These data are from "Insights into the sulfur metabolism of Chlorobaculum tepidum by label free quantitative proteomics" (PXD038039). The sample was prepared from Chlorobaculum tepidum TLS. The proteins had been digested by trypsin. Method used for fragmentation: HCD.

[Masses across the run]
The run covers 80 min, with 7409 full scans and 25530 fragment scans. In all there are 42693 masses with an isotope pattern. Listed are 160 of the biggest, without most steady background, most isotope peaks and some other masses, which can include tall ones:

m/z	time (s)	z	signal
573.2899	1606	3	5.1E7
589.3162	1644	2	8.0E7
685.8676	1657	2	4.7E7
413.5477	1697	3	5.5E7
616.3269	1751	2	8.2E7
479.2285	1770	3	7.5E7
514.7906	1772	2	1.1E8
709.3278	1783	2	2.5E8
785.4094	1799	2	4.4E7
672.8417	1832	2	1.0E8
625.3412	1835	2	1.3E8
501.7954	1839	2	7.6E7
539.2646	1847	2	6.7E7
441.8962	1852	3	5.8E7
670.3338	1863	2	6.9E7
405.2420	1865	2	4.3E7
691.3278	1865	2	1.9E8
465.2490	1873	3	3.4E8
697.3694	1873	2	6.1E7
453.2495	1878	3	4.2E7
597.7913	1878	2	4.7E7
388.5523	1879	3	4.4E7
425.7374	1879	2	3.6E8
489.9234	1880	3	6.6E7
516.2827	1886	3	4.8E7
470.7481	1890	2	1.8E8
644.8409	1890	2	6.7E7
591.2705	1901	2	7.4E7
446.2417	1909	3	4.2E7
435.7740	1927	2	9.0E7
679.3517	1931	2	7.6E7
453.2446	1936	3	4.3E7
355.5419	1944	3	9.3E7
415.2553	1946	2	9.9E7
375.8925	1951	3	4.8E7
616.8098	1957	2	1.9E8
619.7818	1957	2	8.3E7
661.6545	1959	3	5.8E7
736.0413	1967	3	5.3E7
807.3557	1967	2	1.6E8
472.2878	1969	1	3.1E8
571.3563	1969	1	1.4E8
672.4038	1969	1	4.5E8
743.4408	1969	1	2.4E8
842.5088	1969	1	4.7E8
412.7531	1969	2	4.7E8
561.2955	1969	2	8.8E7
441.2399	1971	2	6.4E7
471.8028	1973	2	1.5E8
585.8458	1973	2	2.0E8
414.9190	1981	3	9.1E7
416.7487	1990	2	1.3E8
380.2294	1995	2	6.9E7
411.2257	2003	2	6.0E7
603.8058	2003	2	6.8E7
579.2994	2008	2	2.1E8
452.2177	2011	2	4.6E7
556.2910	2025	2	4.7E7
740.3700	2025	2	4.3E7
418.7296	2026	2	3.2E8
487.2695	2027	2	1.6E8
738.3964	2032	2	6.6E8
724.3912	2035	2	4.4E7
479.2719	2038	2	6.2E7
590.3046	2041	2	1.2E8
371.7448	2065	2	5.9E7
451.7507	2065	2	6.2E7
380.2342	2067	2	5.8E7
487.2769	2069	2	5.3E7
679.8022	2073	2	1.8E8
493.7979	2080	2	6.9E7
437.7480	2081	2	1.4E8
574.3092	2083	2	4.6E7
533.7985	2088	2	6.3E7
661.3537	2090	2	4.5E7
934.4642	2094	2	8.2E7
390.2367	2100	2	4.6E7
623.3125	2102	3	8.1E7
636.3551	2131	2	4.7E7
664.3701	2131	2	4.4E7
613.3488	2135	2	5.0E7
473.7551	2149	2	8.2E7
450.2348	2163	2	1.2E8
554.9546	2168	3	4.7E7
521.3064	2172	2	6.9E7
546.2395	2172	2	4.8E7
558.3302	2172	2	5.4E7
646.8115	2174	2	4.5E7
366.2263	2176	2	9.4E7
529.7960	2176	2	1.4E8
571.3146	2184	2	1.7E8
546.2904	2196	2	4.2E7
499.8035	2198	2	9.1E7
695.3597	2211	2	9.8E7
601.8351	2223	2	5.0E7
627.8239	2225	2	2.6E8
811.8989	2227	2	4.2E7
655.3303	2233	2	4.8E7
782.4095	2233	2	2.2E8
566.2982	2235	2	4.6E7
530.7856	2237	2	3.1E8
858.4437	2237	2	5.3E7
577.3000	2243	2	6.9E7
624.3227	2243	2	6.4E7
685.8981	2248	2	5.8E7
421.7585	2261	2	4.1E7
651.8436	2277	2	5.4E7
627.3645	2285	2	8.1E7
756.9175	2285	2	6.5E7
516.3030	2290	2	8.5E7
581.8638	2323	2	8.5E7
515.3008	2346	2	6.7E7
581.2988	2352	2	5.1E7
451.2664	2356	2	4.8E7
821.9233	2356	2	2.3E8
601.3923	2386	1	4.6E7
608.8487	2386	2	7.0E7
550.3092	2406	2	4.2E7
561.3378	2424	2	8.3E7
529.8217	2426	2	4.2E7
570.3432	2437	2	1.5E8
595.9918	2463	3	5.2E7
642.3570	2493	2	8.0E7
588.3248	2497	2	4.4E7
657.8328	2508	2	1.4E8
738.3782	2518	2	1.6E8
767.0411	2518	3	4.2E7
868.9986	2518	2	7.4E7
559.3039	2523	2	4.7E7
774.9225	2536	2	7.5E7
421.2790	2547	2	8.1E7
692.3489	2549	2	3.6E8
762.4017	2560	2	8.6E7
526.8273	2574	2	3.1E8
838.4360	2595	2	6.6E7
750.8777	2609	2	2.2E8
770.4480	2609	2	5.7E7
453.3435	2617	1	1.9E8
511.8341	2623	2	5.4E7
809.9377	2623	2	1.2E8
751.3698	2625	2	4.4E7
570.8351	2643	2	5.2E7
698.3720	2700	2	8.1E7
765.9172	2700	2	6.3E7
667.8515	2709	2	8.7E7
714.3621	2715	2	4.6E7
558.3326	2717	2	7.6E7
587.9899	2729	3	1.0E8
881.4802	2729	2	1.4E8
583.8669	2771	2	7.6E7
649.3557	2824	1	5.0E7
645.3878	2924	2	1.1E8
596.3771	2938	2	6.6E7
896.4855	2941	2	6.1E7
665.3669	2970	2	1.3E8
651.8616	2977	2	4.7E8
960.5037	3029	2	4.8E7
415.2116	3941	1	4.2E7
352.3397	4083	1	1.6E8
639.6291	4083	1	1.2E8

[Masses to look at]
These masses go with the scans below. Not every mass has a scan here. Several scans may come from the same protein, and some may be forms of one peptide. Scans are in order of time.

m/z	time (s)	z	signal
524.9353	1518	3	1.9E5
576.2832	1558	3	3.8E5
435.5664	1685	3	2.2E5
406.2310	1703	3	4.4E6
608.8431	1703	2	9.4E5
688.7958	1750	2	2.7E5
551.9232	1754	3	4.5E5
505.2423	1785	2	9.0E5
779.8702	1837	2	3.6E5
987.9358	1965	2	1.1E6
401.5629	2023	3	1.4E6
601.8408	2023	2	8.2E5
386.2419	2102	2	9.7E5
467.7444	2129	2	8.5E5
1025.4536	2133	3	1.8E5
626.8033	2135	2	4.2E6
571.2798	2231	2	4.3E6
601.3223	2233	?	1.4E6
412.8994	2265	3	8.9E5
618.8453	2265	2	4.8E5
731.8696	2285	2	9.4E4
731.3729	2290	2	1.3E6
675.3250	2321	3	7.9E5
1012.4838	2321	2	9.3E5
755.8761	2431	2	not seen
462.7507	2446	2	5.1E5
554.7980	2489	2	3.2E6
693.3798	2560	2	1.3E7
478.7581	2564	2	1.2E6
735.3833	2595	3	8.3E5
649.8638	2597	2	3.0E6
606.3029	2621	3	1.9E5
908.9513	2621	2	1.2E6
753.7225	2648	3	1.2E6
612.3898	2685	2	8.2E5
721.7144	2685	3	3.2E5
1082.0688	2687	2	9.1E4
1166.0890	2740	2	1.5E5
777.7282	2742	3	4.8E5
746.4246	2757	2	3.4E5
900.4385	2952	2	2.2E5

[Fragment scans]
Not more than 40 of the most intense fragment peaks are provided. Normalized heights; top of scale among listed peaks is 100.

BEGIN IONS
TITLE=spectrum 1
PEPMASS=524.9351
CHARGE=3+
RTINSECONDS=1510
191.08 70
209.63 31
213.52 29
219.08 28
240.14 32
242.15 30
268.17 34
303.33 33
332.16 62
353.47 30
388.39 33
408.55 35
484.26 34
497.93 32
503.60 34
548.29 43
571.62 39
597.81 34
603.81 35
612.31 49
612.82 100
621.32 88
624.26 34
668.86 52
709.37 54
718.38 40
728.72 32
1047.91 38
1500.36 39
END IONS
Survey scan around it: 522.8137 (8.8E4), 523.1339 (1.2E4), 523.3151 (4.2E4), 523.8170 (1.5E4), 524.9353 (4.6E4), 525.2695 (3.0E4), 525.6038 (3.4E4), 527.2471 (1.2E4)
What each peak is: none
Sequence: no confident match

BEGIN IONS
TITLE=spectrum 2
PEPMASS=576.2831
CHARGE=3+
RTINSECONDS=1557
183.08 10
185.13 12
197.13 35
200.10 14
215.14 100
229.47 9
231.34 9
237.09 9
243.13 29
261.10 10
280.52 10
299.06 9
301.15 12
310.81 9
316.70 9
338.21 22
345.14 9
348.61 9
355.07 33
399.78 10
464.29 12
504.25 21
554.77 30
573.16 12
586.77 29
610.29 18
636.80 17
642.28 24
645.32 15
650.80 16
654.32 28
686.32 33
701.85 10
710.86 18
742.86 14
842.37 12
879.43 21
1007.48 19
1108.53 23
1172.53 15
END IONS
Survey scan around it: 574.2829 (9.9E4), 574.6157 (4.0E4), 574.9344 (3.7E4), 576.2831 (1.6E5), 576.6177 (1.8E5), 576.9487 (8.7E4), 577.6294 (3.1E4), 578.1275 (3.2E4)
What each peak is: y7 = 842.37 | y11 = 1172.53 | y11(2+) = 586.77 | y12(2+) +Q = 650.80 | y13(2+) +A = 686.32 | y14(2+) +I = 742.86 | b2 +EI = 243.13 | y8-64 = 879.43 | y10-64 = 1007.48 | y11-64 = 1108.53 | y11-64(2+) = 554.77 | y12-17(2+) = 642.28 | y13-64(2+) = 654.32 | y14-64(2+) = 710.86 | b3-18 = 338.21 | a2 = 215.14 | internal-AQT = 301.15
Sequence: EIIAQTGATSM(ox)KEM(ox)GK
Match confidence: 0.90
Lower-ranked matches: -

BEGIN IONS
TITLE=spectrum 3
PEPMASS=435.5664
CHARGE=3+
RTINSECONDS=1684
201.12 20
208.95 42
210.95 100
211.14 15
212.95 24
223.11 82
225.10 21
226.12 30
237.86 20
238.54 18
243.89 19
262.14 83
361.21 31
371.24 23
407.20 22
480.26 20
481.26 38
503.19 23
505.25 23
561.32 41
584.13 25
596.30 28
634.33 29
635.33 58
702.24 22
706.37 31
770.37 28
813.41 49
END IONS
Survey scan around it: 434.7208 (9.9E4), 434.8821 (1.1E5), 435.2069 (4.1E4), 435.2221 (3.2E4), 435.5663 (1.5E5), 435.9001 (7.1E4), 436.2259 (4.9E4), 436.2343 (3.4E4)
What each peak is: y2 +DK = 262.14 | y3 +V = 361.21 | y5 +SL = 561.32 | y7 +DH = 813.41 | y10(2+) +KSY = 596.30 | b7-18(2+) = 407.20 | internal-SYDH = 503.19
Sequence: LKSYDHSLVDK
Match confidence: 0.99
Lower-ranked matches: -

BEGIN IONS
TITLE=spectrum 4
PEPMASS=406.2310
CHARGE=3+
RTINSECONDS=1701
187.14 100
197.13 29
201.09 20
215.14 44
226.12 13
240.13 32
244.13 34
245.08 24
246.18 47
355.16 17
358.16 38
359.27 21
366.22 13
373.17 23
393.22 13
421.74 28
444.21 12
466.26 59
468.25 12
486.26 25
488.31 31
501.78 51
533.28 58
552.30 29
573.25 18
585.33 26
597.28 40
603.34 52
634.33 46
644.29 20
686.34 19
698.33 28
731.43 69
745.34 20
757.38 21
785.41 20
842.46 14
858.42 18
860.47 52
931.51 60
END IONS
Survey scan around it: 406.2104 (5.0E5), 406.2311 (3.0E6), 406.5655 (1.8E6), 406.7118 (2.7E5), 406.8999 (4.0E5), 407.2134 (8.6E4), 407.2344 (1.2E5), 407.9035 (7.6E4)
What each peak is: y2 +VK = 246.18 | y3 +L = 359.27 | y4 +E = 488.31 | y5 +D = 603.34 | y6 +K = 731.43 | y6(2+) = 366.22 | y7 +E = 860.47 | y8 +A = 931.51 | y8(2+) = 466.26 | y9(2+) +A = 501.78 | y10(2+) +T = 552.30 | b2 +LT = 215.14 | b5 +AAE = 486.26 | b8 +KDE = 858.42 | y5-18 = 585.33 | y7-18 = 842.46 | y7-18(2+) = 421.74 | b2-18 = 197.13 | b5-18 = 468.25 | a2 = 187.14 | internal-AE = 201.09 | internal-KD = 244.13 | internal-DE = 245.08 | internal-EKD-18 = 355.16 | internal-DEL = 358.16 | internal-EKD = 373.17 | internal-AEKD = 444.21
Sequence: LTAAEKDELVK
Match confidence: 0.99
Lower-ranked matches: -

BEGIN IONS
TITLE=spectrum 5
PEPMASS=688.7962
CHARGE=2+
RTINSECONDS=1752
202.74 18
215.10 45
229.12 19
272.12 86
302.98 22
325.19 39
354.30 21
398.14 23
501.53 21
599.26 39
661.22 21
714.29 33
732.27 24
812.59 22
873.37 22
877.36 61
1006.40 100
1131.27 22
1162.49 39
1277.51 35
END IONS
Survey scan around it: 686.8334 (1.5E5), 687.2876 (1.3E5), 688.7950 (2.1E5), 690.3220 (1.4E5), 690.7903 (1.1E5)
What each peak is: y5 = 599.26 | y6 +D = 714.29 | y7 +Y = 877.36 | y8 +E = 1006.40 | y10 +GV = 1162.49 | y11 +D = 1277.51 | b2 +VD = 215.10 | b3 +G = 272.12 | internal-VE = 229.12
Sequence: VDGVEYDSSYDK
Match confidence: 0.99
Lower-ranked matches: -

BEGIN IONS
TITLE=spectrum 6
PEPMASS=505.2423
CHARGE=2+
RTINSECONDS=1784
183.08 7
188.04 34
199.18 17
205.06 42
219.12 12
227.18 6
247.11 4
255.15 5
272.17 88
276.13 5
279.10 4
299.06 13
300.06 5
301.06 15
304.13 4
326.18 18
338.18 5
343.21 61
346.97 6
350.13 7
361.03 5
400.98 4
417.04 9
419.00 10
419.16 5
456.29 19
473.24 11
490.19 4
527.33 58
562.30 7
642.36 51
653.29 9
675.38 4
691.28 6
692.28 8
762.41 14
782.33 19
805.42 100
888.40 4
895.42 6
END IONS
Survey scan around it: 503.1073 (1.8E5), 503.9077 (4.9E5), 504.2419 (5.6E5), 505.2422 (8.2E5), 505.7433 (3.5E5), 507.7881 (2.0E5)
What each peak is: y3 +PAR = 343.21 | y4 +I = 456.29 | y5 +A = 527.33 | y6 +D = 642.36 | y7 +Y = 805.42 | b2 +GM(ox) = 205.06 | y3-17 = 326.18 | b3-64 = 304.13 | b4-64 = 419.16 | b5-64 = 490.19 | precursor-64(2+) = 473.24 | internal-YD = 279.10 | internal-YDA = 350.13
Sequence: GM(ox)YDAIPAR
Match confidence: 0.98
Lower-ranked matches: -

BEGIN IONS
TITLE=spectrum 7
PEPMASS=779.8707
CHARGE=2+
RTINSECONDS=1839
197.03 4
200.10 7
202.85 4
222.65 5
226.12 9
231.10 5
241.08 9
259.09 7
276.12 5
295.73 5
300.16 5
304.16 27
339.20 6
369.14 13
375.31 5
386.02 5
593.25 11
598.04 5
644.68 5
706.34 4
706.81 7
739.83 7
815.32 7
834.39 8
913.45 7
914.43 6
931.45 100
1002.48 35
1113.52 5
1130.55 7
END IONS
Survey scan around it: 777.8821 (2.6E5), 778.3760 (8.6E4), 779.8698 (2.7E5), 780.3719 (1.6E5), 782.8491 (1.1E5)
What each peak is: y2 +ER = 304.16 | y5 +SSD = 593.25 | y6 +I = 706.34 | y7 +Q = 834.39 | y8 +P = 931.45 | y9 +A = 1002.48 | y10 +Q = 1130.55 | b3 +GIE = 300.16 | y8-17 = 914.43 | y10-17 = 1113.52 | internal-QA = 200.10 | internal-PQ = 226.12 | internal-EE-28 = 231.10 | internal-EE-18 = 241.08 | internal-EE = 259.09 | internal-PQI = 339.20
Sequence: GIEEQAPQISSDER
Match confidence: 0.99
Lower-ranked matches: -

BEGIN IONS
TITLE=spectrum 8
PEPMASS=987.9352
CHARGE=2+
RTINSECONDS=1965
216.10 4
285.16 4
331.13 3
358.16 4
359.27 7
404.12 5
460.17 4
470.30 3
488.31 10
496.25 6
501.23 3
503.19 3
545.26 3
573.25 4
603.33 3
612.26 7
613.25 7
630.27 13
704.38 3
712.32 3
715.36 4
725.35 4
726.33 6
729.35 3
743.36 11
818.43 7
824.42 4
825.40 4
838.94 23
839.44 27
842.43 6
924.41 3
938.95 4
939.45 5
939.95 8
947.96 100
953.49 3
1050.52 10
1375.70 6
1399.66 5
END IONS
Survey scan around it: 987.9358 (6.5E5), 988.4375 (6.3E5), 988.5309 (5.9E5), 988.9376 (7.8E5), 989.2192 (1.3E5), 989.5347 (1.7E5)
What each peak is: none
Sequence: no reliable match

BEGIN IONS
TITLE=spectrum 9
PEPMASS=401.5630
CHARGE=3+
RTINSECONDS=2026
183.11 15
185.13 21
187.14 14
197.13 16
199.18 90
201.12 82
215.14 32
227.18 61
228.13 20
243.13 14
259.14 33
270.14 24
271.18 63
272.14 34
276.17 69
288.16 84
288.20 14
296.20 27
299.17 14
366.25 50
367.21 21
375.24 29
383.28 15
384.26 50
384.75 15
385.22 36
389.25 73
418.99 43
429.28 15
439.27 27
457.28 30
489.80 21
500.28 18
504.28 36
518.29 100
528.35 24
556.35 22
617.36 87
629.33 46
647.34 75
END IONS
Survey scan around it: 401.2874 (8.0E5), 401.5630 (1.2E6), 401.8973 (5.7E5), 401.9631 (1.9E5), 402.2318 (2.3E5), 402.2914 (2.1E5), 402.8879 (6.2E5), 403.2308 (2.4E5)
What each peak is: y2 +TR = 276.17 | y3 +L = 389.25 | y4 +E = 518.29 | y5 +E = 647.34 | b5 = 457.28 | b6 +V = 556.35 | y2-17 = 259.14 | y4-18 = 500.28 | y5-18 = 629.33 | b5-18 = 439.27 | a5 = 429.28 | a6 = 528.35
Sequence: KIGASVEELTR
Match confidence: 0.99
Lower-ranked matches: -

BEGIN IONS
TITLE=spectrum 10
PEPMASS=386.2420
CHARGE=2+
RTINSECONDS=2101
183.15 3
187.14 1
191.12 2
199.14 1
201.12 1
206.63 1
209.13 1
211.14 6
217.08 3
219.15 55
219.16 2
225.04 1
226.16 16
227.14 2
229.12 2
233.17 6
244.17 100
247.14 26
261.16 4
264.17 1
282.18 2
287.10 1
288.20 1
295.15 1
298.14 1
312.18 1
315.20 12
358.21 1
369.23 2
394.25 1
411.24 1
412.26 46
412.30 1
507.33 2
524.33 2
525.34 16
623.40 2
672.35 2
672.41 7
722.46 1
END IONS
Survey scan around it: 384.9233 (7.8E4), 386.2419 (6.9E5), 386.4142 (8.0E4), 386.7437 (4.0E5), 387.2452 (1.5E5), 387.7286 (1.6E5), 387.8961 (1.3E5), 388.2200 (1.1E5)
What each peak is: y2 +PK = 244.17 | y3 +A = 315.20 | y4 +P = 412.26 | y4(2+) = 206.63 | y5 +I = 525.34 | y6 +F = 672.41 | b2 +VF = 247.14 | y2-18 = 226.16 | y2-17 = 227.14 | y4-18 = 394.25 | a2 = 219.15 | internal-IP-28 = 183.15 | internal-IP = 211.14 | internal-FI-28 = 233.17 | internal-FI = 261.16 | internal-IPA = 282.18 | internal-FIP = 358.21
Sequence: VFIPAPK
Match confidence: 0.99
Lower-ranked matches: -

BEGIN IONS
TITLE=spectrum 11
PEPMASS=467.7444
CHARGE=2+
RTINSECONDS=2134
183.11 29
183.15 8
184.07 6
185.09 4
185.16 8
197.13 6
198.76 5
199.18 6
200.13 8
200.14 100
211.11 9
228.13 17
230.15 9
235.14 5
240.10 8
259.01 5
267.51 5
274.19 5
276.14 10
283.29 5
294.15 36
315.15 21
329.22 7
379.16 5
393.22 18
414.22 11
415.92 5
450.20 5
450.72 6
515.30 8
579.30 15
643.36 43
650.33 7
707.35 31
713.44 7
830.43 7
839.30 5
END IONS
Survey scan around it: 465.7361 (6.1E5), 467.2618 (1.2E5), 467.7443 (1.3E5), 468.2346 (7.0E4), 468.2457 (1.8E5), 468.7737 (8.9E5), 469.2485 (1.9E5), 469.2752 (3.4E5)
What each peak is: y2 +M(ox)K = 294.15 | y3 +V = 393.22 | y4 +W = 579.30 | y5 +A = 650.33 | y6 +G = 707.35 | b2 +NL = 228.13 | y2-64 = 230.15 | y2-18 = 276.14 | y3-64 = 329.22 | y4-64 = 515.30 | y6-64 = 643.36 | b2-17 = 211.11 | a2 = 200.14 | internal-GAW = 315.15 | internal-GAWV = 414.22
Sequence: NLGAWVM(ox)K
Match confidence: 0.99
Lower-ranked matches: -

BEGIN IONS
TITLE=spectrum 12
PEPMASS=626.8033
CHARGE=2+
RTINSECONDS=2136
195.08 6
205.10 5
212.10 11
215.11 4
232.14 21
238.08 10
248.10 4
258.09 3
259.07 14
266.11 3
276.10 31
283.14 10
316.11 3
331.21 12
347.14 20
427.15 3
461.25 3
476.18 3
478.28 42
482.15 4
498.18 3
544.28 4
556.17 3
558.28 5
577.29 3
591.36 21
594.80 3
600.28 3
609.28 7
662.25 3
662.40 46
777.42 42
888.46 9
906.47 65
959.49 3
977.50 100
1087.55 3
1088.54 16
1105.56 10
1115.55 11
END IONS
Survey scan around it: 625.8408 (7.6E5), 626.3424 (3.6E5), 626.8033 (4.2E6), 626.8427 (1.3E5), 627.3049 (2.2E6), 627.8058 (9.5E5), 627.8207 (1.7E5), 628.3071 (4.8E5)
What each peak is: y2 +GR = 232.14 | y3 +V = 331.21 | y4 +F = 478.28 | y5 +I = 591.36 | y6 +A = 662.40 | y7 +D = 777.42 | y8 +E = 906.47 | y9 +A = 977.50 | y10 +Q = 1105.56 | b2 +M(ox)Q = 276.10 | b3 +A = 347.14 | b4 +E = 476.18 | b6 +DA = 662.25 | y2-17 = 215.11 | y4-17 = 461.25 | y8-18 = 888.46 | y9-18 = 959.49 | y10-18 = 1087.55 | y10-17 = 1088.54 | y10-18(2+) = 544.28 | b2-64 = 212.10 | b2-18 = 258.09 | b2-17 = 259.07 | b3-64 = 283.14 | a2 = 248.10 | precursor-64(2+) = 594.80 | internal-AED = 316.11
Sequence: M(ox)QAEDAIFVGR
Match confidence: 0.99
Lower-ranked matches: -

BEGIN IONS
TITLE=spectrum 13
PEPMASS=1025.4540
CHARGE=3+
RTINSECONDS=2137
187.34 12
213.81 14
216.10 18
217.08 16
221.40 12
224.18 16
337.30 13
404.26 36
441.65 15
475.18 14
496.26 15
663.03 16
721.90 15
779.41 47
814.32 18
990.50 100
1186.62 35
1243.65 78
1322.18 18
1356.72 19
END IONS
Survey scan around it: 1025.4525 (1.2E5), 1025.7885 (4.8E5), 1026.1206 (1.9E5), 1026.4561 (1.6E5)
What each peak is: y3 +KTR = 404.26 | y6 +PYD = 779.41 | y8 +PN = 990.50 | y10 +PV = 1186.62 | y11 +G = 1243.65 | y12 +I = 1356.72 | b2 +TN = 216.10
Sequence: TNM(ox)DEFAM(ox)GSSNENSAIGPVPNPYDKTR
Match confidence: 0.90
Lower-ranked matches: -

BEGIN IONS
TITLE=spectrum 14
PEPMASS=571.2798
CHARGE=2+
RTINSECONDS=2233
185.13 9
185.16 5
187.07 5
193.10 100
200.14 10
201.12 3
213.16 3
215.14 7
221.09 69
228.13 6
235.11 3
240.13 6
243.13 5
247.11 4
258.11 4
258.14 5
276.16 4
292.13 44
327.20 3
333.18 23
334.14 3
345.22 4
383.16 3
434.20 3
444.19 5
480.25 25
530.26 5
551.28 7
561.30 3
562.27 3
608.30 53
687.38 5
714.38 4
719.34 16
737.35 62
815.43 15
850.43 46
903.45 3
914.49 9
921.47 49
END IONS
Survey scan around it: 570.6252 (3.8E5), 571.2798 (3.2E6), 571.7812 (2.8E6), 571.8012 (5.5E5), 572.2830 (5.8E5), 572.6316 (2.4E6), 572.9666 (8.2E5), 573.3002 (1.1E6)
What each peak is: y2 +EK = 276.16 | y3 +G = 333.18 | y4 +F = 480.25 | y5 +A = 551.28 | y6 +G = 608.30 | y7 +E = 737.35 | y8 +L = 850.43 | y9 +A = 921.47 | b2 +GY = 221.09 | b3 +A = 292.13 | y2-18 = 258.14 | y7-18 = 719.34 | y9-18 = 903.45 | a2 = 193.10 | precursor-18(2+) = 562.27 | internal-AL = 185.13 | internal-EG = 187.07 | internal-LE-28 = 215.14 | internal-YA = 235.11 | internal-LE = 243.13 | internal-EGA = 258.11 | internal-FGE = 334.14
Sequence: GYALEGAFGEK
Match confidence: 0.99
Lower-ranked matches: -

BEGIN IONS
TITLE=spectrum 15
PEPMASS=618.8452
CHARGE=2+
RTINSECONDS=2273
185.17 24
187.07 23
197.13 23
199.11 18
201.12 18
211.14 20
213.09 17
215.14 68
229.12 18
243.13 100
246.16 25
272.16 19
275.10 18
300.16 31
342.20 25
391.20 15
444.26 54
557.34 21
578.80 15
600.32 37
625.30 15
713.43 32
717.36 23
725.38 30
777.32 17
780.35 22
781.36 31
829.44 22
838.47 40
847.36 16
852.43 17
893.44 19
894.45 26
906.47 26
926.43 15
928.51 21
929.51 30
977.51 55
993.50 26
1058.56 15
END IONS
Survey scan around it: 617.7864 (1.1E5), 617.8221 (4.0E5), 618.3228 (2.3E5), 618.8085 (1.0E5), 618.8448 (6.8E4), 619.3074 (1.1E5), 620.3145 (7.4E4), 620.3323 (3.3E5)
What each peak is: y6 = 725.38 | y7 +L = 838.47 | b2 +AD = 187.07 | b3 +L = 300.16 | a3 = 272.16
Sequence: ADLVLFTDSKK
Match confidence: 0.90
Lower-ranked matches: -

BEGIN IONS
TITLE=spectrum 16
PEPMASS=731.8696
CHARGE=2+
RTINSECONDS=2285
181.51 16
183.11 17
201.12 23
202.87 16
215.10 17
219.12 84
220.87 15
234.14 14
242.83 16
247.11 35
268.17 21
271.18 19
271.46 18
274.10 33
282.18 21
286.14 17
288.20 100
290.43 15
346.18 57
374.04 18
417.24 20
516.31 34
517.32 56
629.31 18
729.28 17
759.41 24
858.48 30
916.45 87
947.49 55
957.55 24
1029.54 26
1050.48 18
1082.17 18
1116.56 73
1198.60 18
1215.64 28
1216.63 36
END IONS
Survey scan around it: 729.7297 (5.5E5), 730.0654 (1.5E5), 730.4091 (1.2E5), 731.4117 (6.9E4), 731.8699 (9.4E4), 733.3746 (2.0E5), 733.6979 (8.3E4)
What each peak is: y9 = 916.45 | y10 +L = 1029.54 | y11 +S = 1116.56 | y12 +V = 1215.64 | b2 +M(ox)V = 247.11 | b3 +V = 346.18 | y12-17 = 1198.60 | b2-64 = 183.11 | b3-64 = 282.18 | a2 = 219.12
Sequence: M(ox)VVSLGGGVLENDR picked at isotope +1
Match confidence: 0.45
Lower-ranked matches: -

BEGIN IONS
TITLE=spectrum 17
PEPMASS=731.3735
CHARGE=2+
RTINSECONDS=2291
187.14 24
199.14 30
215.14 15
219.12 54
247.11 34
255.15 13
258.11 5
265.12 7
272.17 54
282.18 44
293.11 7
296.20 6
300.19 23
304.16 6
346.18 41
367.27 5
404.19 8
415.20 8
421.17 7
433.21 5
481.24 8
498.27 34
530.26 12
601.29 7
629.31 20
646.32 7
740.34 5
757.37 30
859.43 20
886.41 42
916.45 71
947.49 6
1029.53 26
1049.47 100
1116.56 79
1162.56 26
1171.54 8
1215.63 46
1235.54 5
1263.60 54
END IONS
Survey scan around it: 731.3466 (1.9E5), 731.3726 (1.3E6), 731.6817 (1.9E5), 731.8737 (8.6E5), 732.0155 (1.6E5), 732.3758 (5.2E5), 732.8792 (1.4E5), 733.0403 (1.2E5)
What each peak is: y3 +NDR = 404.19 | y5 +LE = 646.32 | y8 +GGV = 859.43 | y9 +G = 916.45 | y10 +L = 1029.53 | y11 +S = 1116.56 | y12 +V = 1215.63 | b2 +M(ox)V = 247.11 | b3 +V = 346.18 | b4 +S = 433.21 | b3-64 = 282.18 | b4-18 = 415.20 | a2 = 219.12
Sequence: M(ox)VVSLGGGVLENDR
Match confidence: 0.98
Lower-ranked matches: -
Probably co-isolated: VVTLYEQMPEPR, charge 2, m/z 731.37; its peaks: b2 = 199.14 | y2 = 272.17 | b3 = 300.19 | y4 = 498.27 | y5 = 629.31 | y6 = 757.37 | y7 = 886.41 | y8 = 1049.47 | y9 = 1162.56 | y10 = 1263.60

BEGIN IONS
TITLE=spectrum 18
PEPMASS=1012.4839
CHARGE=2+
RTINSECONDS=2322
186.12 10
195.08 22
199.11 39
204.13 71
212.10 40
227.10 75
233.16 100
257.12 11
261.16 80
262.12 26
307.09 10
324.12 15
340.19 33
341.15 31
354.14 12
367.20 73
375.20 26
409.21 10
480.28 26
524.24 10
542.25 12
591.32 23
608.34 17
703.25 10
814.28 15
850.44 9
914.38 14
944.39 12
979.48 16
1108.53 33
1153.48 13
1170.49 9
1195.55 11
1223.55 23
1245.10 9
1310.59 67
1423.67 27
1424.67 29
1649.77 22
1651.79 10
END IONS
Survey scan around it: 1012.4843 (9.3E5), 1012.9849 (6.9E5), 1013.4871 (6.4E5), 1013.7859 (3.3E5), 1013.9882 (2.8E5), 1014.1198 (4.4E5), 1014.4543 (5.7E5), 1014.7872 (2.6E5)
What each peak is: y2 +GK = 204.13 | y3 +Y = 367.20 | y4 +L = 480.28 | y5 +Q = 608.34 | y7 +NQ = 850.44 | y8 +E = 979.48 | y9 +E = 1108.53 | y10 +D = 1223.55 | y11 +S = 1310.59 | y12 +L = 1423.67 | y14 +PE = 1649.77 | b2 +LF = 261.16 | b3 +N = 375.20 | y2-18 = 186.12 | y5-17 = 591.32 | a2 = 233.16 | internal-PE-28 = 199.11 | internal-NP = 212.10 | internal-PE = 227.10 | internal-QQ = 257.12 | internal-FN = 262.12 | internal-PEL = 340.19 | internal-NPE = 341.15 | internal-PELSD = 542.25 | y12 isotope = 1424.67
Sequence: LFNPELSDEENQQLYGK
Match confidence: 0.99
Lower-ranked matches: -

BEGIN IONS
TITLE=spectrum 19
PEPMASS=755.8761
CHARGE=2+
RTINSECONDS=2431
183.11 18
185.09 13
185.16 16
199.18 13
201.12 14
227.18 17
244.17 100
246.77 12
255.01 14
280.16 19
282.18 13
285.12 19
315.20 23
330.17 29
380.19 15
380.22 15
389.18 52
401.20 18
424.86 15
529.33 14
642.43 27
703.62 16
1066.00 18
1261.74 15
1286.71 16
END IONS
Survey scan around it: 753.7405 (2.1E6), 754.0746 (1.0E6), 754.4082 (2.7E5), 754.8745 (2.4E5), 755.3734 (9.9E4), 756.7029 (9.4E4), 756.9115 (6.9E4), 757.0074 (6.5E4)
What each peak is: none
Sequence: not identified

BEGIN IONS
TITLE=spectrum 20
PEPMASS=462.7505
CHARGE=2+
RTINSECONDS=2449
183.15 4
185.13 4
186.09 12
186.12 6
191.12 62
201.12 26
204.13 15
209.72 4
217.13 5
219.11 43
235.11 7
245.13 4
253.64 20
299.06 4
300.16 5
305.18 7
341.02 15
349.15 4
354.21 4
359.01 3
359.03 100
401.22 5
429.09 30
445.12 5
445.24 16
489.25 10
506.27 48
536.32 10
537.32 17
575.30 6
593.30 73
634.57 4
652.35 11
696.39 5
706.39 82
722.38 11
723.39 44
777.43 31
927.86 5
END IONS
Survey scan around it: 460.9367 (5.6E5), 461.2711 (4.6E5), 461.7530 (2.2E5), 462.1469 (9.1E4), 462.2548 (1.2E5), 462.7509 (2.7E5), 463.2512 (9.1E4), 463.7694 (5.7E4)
What each peak is: y4 = 506.27 | y4(2+) = 253.64 | y5 +S = 593.30 | y6 +I = 706.39 | y7 +A = 777.43 | b2 +FA = 219.11 | y2-17 = 245.13 | y4-17 = 489.25 | y5-18 = 575.30 | b4-18 = 401.22 | a2 = 191.12 | internal-AI = 185.13 | internal-IS = 201.12 | internal-FS = 235.11 | internal-ISPF = 445.24
Sequence: FAISPFSR
Match confidence: 0.99
Lower-ranked matches: -

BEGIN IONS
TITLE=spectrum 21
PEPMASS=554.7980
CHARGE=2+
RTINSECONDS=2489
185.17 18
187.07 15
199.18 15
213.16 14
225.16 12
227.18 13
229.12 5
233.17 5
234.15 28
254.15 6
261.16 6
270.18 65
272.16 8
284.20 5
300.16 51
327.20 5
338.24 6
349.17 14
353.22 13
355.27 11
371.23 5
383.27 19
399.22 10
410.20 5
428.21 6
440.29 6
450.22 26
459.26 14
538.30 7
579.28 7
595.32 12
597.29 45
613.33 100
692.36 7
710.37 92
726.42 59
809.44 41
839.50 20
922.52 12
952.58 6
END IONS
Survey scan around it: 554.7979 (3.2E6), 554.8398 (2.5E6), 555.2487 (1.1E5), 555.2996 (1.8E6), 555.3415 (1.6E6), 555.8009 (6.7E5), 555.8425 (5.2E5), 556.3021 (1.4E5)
Compared with scan 15, the neutral mass is about 128.09 Da lighter. Shared peaks include that scan's b2 and b3. Shifted by that mass: scan 15's y6 to 597.29 (y5 here), y7 to 710.37 (y6 here).
What each peak is: y2 +SK = 234.15 | y3 +D = 349.17 | y4 +T = 450.22 | y5 +F = 597.29 | y6 +L = 710.37 | y7 +V = 809.44 | y8 +L = 922.52 | b2 +AD = 187.07 | b3 +L = 300.16 | b4 +V = 399.22 | y5-18 = 579.28 | y6-18 = 692.36 | a3 = 272.16 | a4 = 371.23 | internal-LV-28 = 185.17 | internal-LV = 213.16 | internal-DL = 229.12 | internal-LF-28 = 233.17 | internal-LF = 261.16
Sequence: ADLVLFTDSK
Match confidence: 0.99
Lower-ranked matches: -
Probably co-isolated: GVLLLGPPGTGK, charge 2, m/z 554.84; its peaks: b3 = 270.18 | b4 = 383.27 | y5 = 459.26 | y7 = 613.33 | y8 = 726.42 | y9 = 839.50 | y10 = 952.58

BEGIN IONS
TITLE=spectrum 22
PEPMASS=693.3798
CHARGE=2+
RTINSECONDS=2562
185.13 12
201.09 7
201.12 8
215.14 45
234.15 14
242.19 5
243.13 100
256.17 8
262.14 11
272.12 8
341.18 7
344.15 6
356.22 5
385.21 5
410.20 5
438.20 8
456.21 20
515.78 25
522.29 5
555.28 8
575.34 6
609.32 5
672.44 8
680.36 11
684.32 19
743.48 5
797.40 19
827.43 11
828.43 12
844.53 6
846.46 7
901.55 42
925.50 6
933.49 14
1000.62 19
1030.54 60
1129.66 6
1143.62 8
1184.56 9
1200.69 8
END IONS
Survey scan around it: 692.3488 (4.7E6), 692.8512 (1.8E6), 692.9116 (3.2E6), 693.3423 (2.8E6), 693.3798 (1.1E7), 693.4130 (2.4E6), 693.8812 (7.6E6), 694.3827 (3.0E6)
What each peak is: y2 +KS = 234.15 | y5 +VEI = 575.34 | y8 +GVD = 846.46 | y9 +S = 933.49 | y10 +P = 1030.54 | y10(2+) = 515.78 | y11 +L = 1143.62 | b2 +LE = 243.13 | b3 +L = 356.22 | b5-18 = 522.29 | a2 = 215.14 | internal-IK = 242.19 | internal-GVD = 272.12 | internal-PSGV = 341.18 | internal-DVE = 344.15 | internal-PSGVD = 456.21 | internal-PSGVDV = 555.28
Sequence: LELPSGVDVEIKS
Match confidence: 0.99
Lower-ranked matches: -

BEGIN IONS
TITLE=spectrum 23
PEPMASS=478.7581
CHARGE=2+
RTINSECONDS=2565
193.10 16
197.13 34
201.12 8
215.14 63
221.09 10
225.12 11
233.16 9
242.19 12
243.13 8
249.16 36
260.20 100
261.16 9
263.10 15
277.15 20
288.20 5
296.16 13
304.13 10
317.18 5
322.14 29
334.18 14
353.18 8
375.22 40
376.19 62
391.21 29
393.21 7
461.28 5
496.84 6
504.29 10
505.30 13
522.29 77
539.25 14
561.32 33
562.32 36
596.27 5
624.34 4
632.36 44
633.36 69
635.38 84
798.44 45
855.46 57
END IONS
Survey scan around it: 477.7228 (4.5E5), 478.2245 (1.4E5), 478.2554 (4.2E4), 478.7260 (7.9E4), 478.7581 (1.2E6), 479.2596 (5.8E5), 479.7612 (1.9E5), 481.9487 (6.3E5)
What each peak is: y2 +LK = 260.20 | y3 +D = 375.22 | y4 +F = 522.29 | y5 +L = 635.38 | y6 +Y = 798.44 | y7 +G = 855.46 | b3 +TGY = 322.14 | y2-18 = 242.19 | y6-17(2+) = 391.21 | b3-18 = 304.13 | internal-GY-28 = 193.10 | internal-GY = 221.09 | internal-LF-28 = 233.16 | internal-YL-28 = 249.16 | internal-LF = 261.16 | internal-FD = 263.10 | internal-YL = 277.15 | internal-GYL = 334.18 | internal-LFD = 376.19 | internal-YLFD = 539.25
Sequence: TGYLFDLK
Match confidence: 0.99
Lower-ranked matches: -

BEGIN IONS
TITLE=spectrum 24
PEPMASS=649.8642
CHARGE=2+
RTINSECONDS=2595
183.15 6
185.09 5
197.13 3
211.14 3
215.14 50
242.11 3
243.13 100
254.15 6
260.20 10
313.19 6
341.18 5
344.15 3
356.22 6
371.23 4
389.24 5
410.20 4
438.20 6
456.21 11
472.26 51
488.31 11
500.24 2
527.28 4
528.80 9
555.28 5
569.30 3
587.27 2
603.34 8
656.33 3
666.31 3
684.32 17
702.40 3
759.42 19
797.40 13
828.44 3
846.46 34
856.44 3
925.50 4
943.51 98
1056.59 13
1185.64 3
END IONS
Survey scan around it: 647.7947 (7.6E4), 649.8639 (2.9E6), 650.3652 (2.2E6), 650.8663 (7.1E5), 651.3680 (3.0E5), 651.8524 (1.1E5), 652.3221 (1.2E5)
Compared with scan 22, the neutral mass is about 87.03 Da lighter. Shared peaks include scan 22's b2 and b3. Moved by the same mass, divided by the ion's charge: scan 22's y5 to 488.31 (y4 here), y8 to 759.42 (y7 here), y9 to 846.46 (y8 here), y10 to 943.51 (y9 here), y10(2+) to 472.26 (y9(2+) here).
What each peak is: y2 +IK = 260.20 | y3 +E = 389.24 | y4 +V = 488.31 | y5 +D = 603.34 | y6 +V = 702.40 | y7 +G = 759.42 | y8 +S = 846.46 | y9 +P = 943.51 | y9(2+) = 472.26 | y10 +L = 1056.59 | y10(2+) = 528.80 | y11 +E = 1185.64 | b2 +LE = 243.13 | b3 +L = 356.22 | y3-18 = 371.23 | y8-18 = 828.44 | y9-18 = 925.50 | a2 = 215.14 | internal-LP-28 = 183.15 | internal-PS = 185.09 | internal-LP = 211.14 | internal-PSG = 242.11 | internal-PSGV = 341.18 | internal-DVE = 344.15 | internal-PSGVD = 456.21 | internal-PSGVDV = 555.28
Sequence: LELPSGVDVEIK
Match confidence: 0.99
Lower-ranked matches: -

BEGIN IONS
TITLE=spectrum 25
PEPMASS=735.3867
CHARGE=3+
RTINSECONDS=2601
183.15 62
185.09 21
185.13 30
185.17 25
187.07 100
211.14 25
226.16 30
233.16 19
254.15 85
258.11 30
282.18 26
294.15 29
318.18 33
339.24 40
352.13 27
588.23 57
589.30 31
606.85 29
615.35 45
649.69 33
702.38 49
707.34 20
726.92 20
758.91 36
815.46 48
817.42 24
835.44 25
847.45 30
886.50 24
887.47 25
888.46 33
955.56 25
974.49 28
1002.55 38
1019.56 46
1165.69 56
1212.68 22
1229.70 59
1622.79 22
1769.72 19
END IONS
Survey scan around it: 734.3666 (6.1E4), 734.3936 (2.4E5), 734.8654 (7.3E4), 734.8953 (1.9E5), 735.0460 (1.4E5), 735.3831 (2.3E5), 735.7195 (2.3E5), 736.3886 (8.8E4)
What each peak is: y2 +M(ox)K = 294.15 | y6 = 707.34 | y7 +K = 835.44 | y9 +AI = 1019.56 | y11 +PI = 1229.70 | y11(2+) = 615.35 | y15(2+) = 847.45 | y18(3+) +PGV = 649.69 | b2 +GE = 187.07 | b3 +A = 258.11 | y7-18 = 817.42 | y9-64 = 955.56 | y11-64 = 1165.69 | y11-17 = 1212.68 | y15-64(2+) = 815.46 | internal-PGV = 254.15 | internal-PIA = 282.18 | internal-LFG = 318.18 | internal-FGM(ox) = 352.13
Sequence: GEAPGVLFGM(ox)PIAIKDNIAM(ox)K
Match confidence: 0.90
Lower-ranked matches: -

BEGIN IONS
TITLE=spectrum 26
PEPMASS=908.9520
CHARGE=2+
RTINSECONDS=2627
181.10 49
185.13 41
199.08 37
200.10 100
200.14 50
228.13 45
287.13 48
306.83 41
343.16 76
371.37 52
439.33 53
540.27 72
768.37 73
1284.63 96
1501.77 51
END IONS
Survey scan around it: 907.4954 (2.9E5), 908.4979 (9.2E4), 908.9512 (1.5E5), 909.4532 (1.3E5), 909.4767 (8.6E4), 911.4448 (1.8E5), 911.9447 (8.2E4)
What each peak is: y4 = 540.27 | y6 +LD = 768.37 | y12 = 1284.63 | b2 +QA = 200.10 | b3 +S = 287.13 | internal-AL = 185.13
Sequence: QASFVGSTSALLDYTEK
Match confidence: 0.90
Lower-ranked matches: -

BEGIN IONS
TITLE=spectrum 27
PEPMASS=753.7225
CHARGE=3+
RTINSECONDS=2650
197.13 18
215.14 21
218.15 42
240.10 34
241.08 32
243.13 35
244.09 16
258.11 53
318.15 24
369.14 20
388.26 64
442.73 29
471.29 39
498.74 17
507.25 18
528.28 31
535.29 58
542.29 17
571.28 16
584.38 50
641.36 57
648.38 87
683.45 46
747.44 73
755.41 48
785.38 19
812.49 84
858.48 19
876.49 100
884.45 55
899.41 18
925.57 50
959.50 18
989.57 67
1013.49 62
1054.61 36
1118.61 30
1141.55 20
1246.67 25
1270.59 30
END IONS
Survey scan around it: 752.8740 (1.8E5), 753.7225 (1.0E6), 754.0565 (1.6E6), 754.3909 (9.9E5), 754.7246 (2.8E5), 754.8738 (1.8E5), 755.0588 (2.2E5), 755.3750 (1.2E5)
What each peak is: y2 +AK = 218.15 | y4 +GL = 388.26 | y5 +M(ox) = 535.29 | y6 +L = 648.38 | y7 +V = 747.44 | y8 +E = 876.49 | y9 +L = 989.57 | y10 +E = 1118.61 | y11 +Q = 1246.67 | b6 = 528.28 | b7 +L = 641.36 | b8 +N = 755.41 | b9 +E = 884.45 | b9(2+) = 442.73 | b10 +E = 1013.49 | b10(2+) = 507.25 | b11 +Q = 1141.55 | b11(2+) = 571.28 | b12 +E = 1270.59 | y5-64 = 471.29 | y6-64 = 584.38 | y7-64 = 683.45 | y8-64 = 812.49 | y8-18 = 858.48 | y9-64 = 925.57 | y10-64 = 1054.61 | b10-17(2+) = 498.74 | internal-EL-28 = 215.14 | internal-EQ-18 = 240.10 | internal-EL = 243.13 | internal-NE = 244.09 | internal-EQ = 258.11 | internal-LM(ox)G = 318.15
Sequence: VGGKGELNEEQELEVLM(ox)GLAK
Match confidence: 0.99
Lower-ranked matches: -

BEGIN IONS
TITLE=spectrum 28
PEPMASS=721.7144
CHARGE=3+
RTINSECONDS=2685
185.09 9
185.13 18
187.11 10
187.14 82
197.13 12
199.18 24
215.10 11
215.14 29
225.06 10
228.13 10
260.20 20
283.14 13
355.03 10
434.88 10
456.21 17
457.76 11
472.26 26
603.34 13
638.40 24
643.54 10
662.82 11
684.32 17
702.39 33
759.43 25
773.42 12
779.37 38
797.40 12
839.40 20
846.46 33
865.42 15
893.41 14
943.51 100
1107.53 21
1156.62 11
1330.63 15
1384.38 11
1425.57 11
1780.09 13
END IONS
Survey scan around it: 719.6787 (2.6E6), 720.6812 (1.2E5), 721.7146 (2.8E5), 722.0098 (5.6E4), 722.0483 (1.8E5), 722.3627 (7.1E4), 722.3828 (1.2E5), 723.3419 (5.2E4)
Relative to scan 24, this peptide measures about 864.41 Da heavier. Shared peaks include that scan's y2, y5, y6, y7, y8, y9 and y9(2+). Shifted by that mass: scan 24's b2 to 1107.53 (b9 here).
What each peak is: y2 +IK = 260.20 | y5 +DVE = 603.34 | y6 +V = 702.39 | y7 +G = 759.43 | y8 +S = 846.46 | y9 +P = 943.51 | y9(2+) = 472.26 | b2 +TI = 215.14 | b7 = 865.42 | b9 +LE = 1107.53 | b2-18 = 197.13 | b10-64 = 1156.62 | a2 = 187.14 | internal-PS = 185.09 | internal-VD-28 = 187.11 | internal-VD = 215.10 | internal-PSGVD = 456.21
Sequence: TIDM(ox)LM(ox)KLELPSGVDVEIK
Match confidence: 0.99
Lower-ranked matches: -

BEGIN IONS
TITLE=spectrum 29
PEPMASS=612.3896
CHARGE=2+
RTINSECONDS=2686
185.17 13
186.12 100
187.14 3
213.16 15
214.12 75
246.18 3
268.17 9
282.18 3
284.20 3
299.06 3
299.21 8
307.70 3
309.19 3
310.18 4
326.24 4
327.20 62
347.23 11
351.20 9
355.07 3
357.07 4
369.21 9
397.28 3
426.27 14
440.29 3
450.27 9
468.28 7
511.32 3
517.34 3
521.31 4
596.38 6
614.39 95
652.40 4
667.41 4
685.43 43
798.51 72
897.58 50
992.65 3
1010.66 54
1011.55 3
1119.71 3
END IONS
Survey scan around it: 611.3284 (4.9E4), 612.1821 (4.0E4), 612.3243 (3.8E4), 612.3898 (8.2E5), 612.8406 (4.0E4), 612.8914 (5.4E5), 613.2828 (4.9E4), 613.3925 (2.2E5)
What each peak is: y2 +VK = 246.18 | y3 +T = 347.23 | y5 +GL = 517.34 | y6 +P = 614.39 | y6(2+) = 307.70 | y7 +A = 685.43 | y8 +I = 798.51 | y9 +V = 897.58 | y10 +L = 1010.66 | b2 +NV = 214.12 | b3 +L = 327.20 | b4 +V = 426.27 | y6-18 = 596.38 | y7-18 = 667.41 | y9-18(2+) = 440.29 | y10-18 = 992.65 | b3-18 = 309.19 | b3-17 = 310.18 | a2 = 186.12 | a3 = 299.21 | internal-VL-28 = 185.17 | internal-VL = 213.16 | internal-PGL = 268.17 | internal-IAP = 282.18 | internal-VIA = 284.20 | internal-LVI = 326.24 | internal-PGLT = 369.21 | internal-LVIA = 397.28 | internal-PGLTV = 468.28
Sequence: NVLVIAPGLTVK
Match confidence: 0.99
Lower-ranked matches: -

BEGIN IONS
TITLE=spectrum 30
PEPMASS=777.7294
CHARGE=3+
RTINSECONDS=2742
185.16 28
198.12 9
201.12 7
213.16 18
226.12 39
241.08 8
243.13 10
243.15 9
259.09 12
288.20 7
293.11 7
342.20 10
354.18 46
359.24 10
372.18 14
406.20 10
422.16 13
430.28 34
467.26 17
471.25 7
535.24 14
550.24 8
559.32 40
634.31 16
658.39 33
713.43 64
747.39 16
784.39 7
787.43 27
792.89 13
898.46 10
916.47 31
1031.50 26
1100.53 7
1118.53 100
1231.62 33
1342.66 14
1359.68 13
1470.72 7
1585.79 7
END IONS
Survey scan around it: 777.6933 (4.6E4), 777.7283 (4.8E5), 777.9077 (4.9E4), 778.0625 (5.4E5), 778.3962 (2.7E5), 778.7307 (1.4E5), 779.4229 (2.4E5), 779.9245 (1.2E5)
What each peak is: y2 +IR = 288.20 | y3 +A = 359.24 | y4 +A = 430.28 | y5 +E = 559.32 | y6 +V = 658.39 | y7 +E = 787.43 | y8 +E = 916.47 | y9 +D = 1031.50 | y10 +S = 1118.53 | y11 +L = 1231.62 | y12 +Q = 1359.68 | y14(2+) +PQ = 792.89 | b2 +VL = 213.16 | b3 +E = 342.20 | b4 +E = 471.25 | b5 +Y = 634.31 | b6 +L = 747.39 | y8-18 = 898.46 | y10-18 = 1100.53 | y12-17 = 1342.66 | y13-17 = 1470.72 | y14-17(2+) = 784.39 | a2 = 185.16 | internal-PQ-28 = 198.12 | internal-LS = 201.12 | internal-PQ = 226.12 | internal-EE-18 = 241.08 | internal-LE = 243.13 | internal-EE = 259.09 | internal-EY = 293.11 | internal-PQQ = 354.18 | internal-LEE = 372.18 | internal-EYL = 406.20 | internal-EEY = 422.16 | internal-LPQQ = 467.26 | internal-LEEY = 535.24
Sequence: VLEEYLPQQLSDEEVEAAIR
Match confidence: 0.99
Lower-ranked matches: -

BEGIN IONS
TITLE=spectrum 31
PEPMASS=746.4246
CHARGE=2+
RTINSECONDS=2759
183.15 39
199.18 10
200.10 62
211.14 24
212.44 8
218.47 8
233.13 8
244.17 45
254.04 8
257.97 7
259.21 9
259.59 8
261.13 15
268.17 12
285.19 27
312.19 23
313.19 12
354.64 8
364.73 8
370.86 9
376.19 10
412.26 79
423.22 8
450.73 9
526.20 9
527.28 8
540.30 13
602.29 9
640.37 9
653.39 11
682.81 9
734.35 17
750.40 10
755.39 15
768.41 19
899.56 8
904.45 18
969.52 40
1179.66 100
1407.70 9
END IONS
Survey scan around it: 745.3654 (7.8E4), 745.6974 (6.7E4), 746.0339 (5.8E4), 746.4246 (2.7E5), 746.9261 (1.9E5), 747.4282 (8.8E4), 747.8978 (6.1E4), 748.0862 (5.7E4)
What each peak is: y2 +PK = 244.17 | y4 +PA = 412.26 | y5 +D = 527.28 | y6 +L = 640.37 | y7 +D = 755.39 | y9 +TI = 969.52 | y11 +PI = 1179.66 | b3 +AGA = 200.10 | b4 +I = 313.19 | a4 = 285.19 | internal-IP-28 = 183.15 | internal-IP = 211.14 | internal-PIT = 312.19 | internal-PITID = 540.30 | internal-PITIDL = 653.39
Sequence: AGAIPITIDLDPAPK
Match confidence: 0.99
Lower-ranked matches: -

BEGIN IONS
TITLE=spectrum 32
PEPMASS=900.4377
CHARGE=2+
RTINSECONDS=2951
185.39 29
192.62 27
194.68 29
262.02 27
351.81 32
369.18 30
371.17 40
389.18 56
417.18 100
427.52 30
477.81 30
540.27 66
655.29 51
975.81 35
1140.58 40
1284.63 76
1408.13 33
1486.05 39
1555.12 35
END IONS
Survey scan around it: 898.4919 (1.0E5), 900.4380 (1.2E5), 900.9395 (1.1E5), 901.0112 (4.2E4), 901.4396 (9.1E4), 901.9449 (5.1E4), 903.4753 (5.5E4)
What each peak is: y4 = 540.27 | y5 +D = 655.29 | y10 = 1140.58 | y12 +GS = 1284.63 | b4 = 417.18 | a4 = 389.18
Sequence: (pyro)-QASFVGSTSALLDYTEK
Match confidence: 0.90
Lower-ranked matches: -

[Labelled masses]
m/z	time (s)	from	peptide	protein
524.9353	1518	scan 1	unassigned	-
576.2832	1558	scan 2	EIIAQTGATSM(ox)KEM(ox)GK	GatB/Yqey family protein (Q8KES5)
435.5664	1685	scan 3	LKSYDHSLVDK	rpsJ
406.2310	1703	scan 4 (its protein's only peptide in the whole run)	LTAAEKDELVK	Cytochrome c, putative (Q8KBS9) (rests on one peptide)
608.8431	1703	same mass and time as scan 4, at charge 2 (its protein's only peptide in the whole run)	LTAAEKDELVK	Cytochrome c, putative (Q8KBS9) (rests on one peptide)
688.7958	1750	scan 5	VDGVEYDSSYDK	Tia invasion determinant-related protein (Q8KF15)
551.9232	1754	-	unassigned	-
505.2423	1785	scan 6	GM(ox)YDAIPAR	uroporphyrinogen-III C-methyltransferase (Q8KAC5)
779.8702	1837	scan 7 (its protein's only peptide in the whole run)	GIEEQAPQISSDER	Uncharacterized protein (Q8KEV7) (rests on one peptide)
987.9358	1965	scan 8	unassigned	-
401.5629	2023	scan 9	KIGASVEELTR	aroK
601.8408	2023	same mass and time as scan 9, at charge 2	KIGASVEELTR	aroK
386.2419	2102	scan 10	VFIPAPK	nadA
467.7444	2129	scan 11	NLGAWVM(ox)K	nadA
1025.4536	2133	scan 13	TNM(ox)DEFAM(ox)GSSNENSAIGPVPNPYDKTR	gatA
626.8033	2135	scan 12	M(ox)QAEDAIFVGR	gatA
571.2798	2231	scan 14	GYALEGAFGEK	Tia invasion determinant-related protein (Q8KF15)
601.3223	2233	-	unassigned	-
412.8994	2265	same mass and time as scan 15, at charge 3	ADLVLFTDSKK	aroK
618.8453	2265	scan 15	ADLVLFTDSKK	aroK
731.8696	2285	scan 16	M(ox)VVSLGGGVLENDR picked at isotope +1 (only a guess)	aroK, if the peptide is right
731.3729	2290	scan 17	M(ox)VVSLGGGVLENDR	aroK
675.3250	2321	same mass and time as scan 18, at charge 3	LFNPELSDEENQQLYGK	6-carboxy-5,6,7,8-tetrahydropterin synthase (Q8KEA7)
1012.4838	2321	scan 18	LFNPELSDEENQQLYGK	6-carboxy-5,6,7,8-tetrahydropterin synthase (Q8KEA7)
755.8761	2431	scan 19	unassigned	-
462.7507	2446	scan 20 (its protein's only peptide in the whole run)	FAISPFSR	Rubrerythrin diiron-binding domain-containing protein (Q8KC32) (rests on one peptide)
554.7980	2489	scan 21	ADLVLFTDSK	aroK
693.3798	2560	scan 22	LELPSGVDVEIKS	rpsJ
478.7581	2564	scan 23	TGYLFDLK	6-carboxy-5,6,7,8-tetrahydropterin synthase (Q8KEA7)
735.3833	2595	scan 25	GEAPGVLFGM(ox)PIAIKDNIAM(ox)K	gatA
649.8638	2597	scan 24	LELPSGVDVEIK	rpsJ
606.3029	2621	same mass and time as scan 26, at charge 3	QASFVGSTSALLDYTEK	nadA
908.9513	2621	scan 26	QASFVGSTSALLDYTEK	nadA
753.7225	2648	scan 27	VGGKGELNEEQELEVLM(ox)GLAK	GatB/Yqey family protein (Q8KES5)
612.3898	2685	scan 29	NVLVIAPGLTVK	Type III restriction enzyme, res subunit (Q8KBQ4)
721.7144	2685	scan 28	TIDM(ox)LM(ox)KLELPSGVDVEIK	rpsJ
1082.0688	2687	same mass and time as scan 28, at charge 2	TIDM(ox)LM(ox)KLELPSGVDVEIK	rpsJ
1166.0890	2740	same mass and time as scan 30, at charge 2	VLEEYLPQQLSDEEVEAAIR	GatB/Yqey family protein (Q8KES5)
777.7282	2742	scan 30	VLEEYLPQQLSDEEVEAAIR	GatB/Yqey family protein (Q8KES5)
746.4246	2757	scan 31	AGAIPITIDLDPAPK	POTRA domain-containing protein (Q8KBW3)
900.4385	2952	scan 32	(pyro)-QASFVGSTSALLDYTEK	nadA

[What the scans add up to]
- Scans 2, 27 and 30: 3 peptides of GatB/Yqey family protein (CT0607, Q8KES5). These scans cover residues 42-62 and 89-124 of its 152 residues.
- Scans 3, 22, 24 and 28: 4 peptides of Small ribosomal subunit protein uS10 (rpsJ, Q8KAH1). These scans cover residues 11-21 and 84-103 of its 103 residues.
- Scans 5 and 14: 2 peptides of Tia invasion determinant-related protein (CT0517, Q8KF15). These scans cover residues 60-70 and 152-163 of its 219 residues.
- Scans 9, 15, 17 and 21: 4 peptides of Shikimate kinase (aroK, Q8KCL0). These scans cover residues 76-89 and 154-174 of its 191 residues. Scan 16 may belong here too.
- Scans 10, 11, 26 and 32: 3 peptides of Quinolinate synthase (nadA, Q8KEW2). These scans cover residues 165-172, 221-237 and 263-269 of its 322 residues.
- Scans 12, 13 and 25: 3 peptides of Glutamyl-tRNA(Gln) amidotransferase subunit A (gatA, Q8KFQ4). These scans cover residues 62-82 and 108-146 of its 481 residues.
- Scans 18 and 23: 2 peptides of 6-carboxy-5,6,7,8-tetrahydropterin synthase (CT0782, Q8KEA7). These scans cover residues 25-41 and 66-73 of its 149 residues.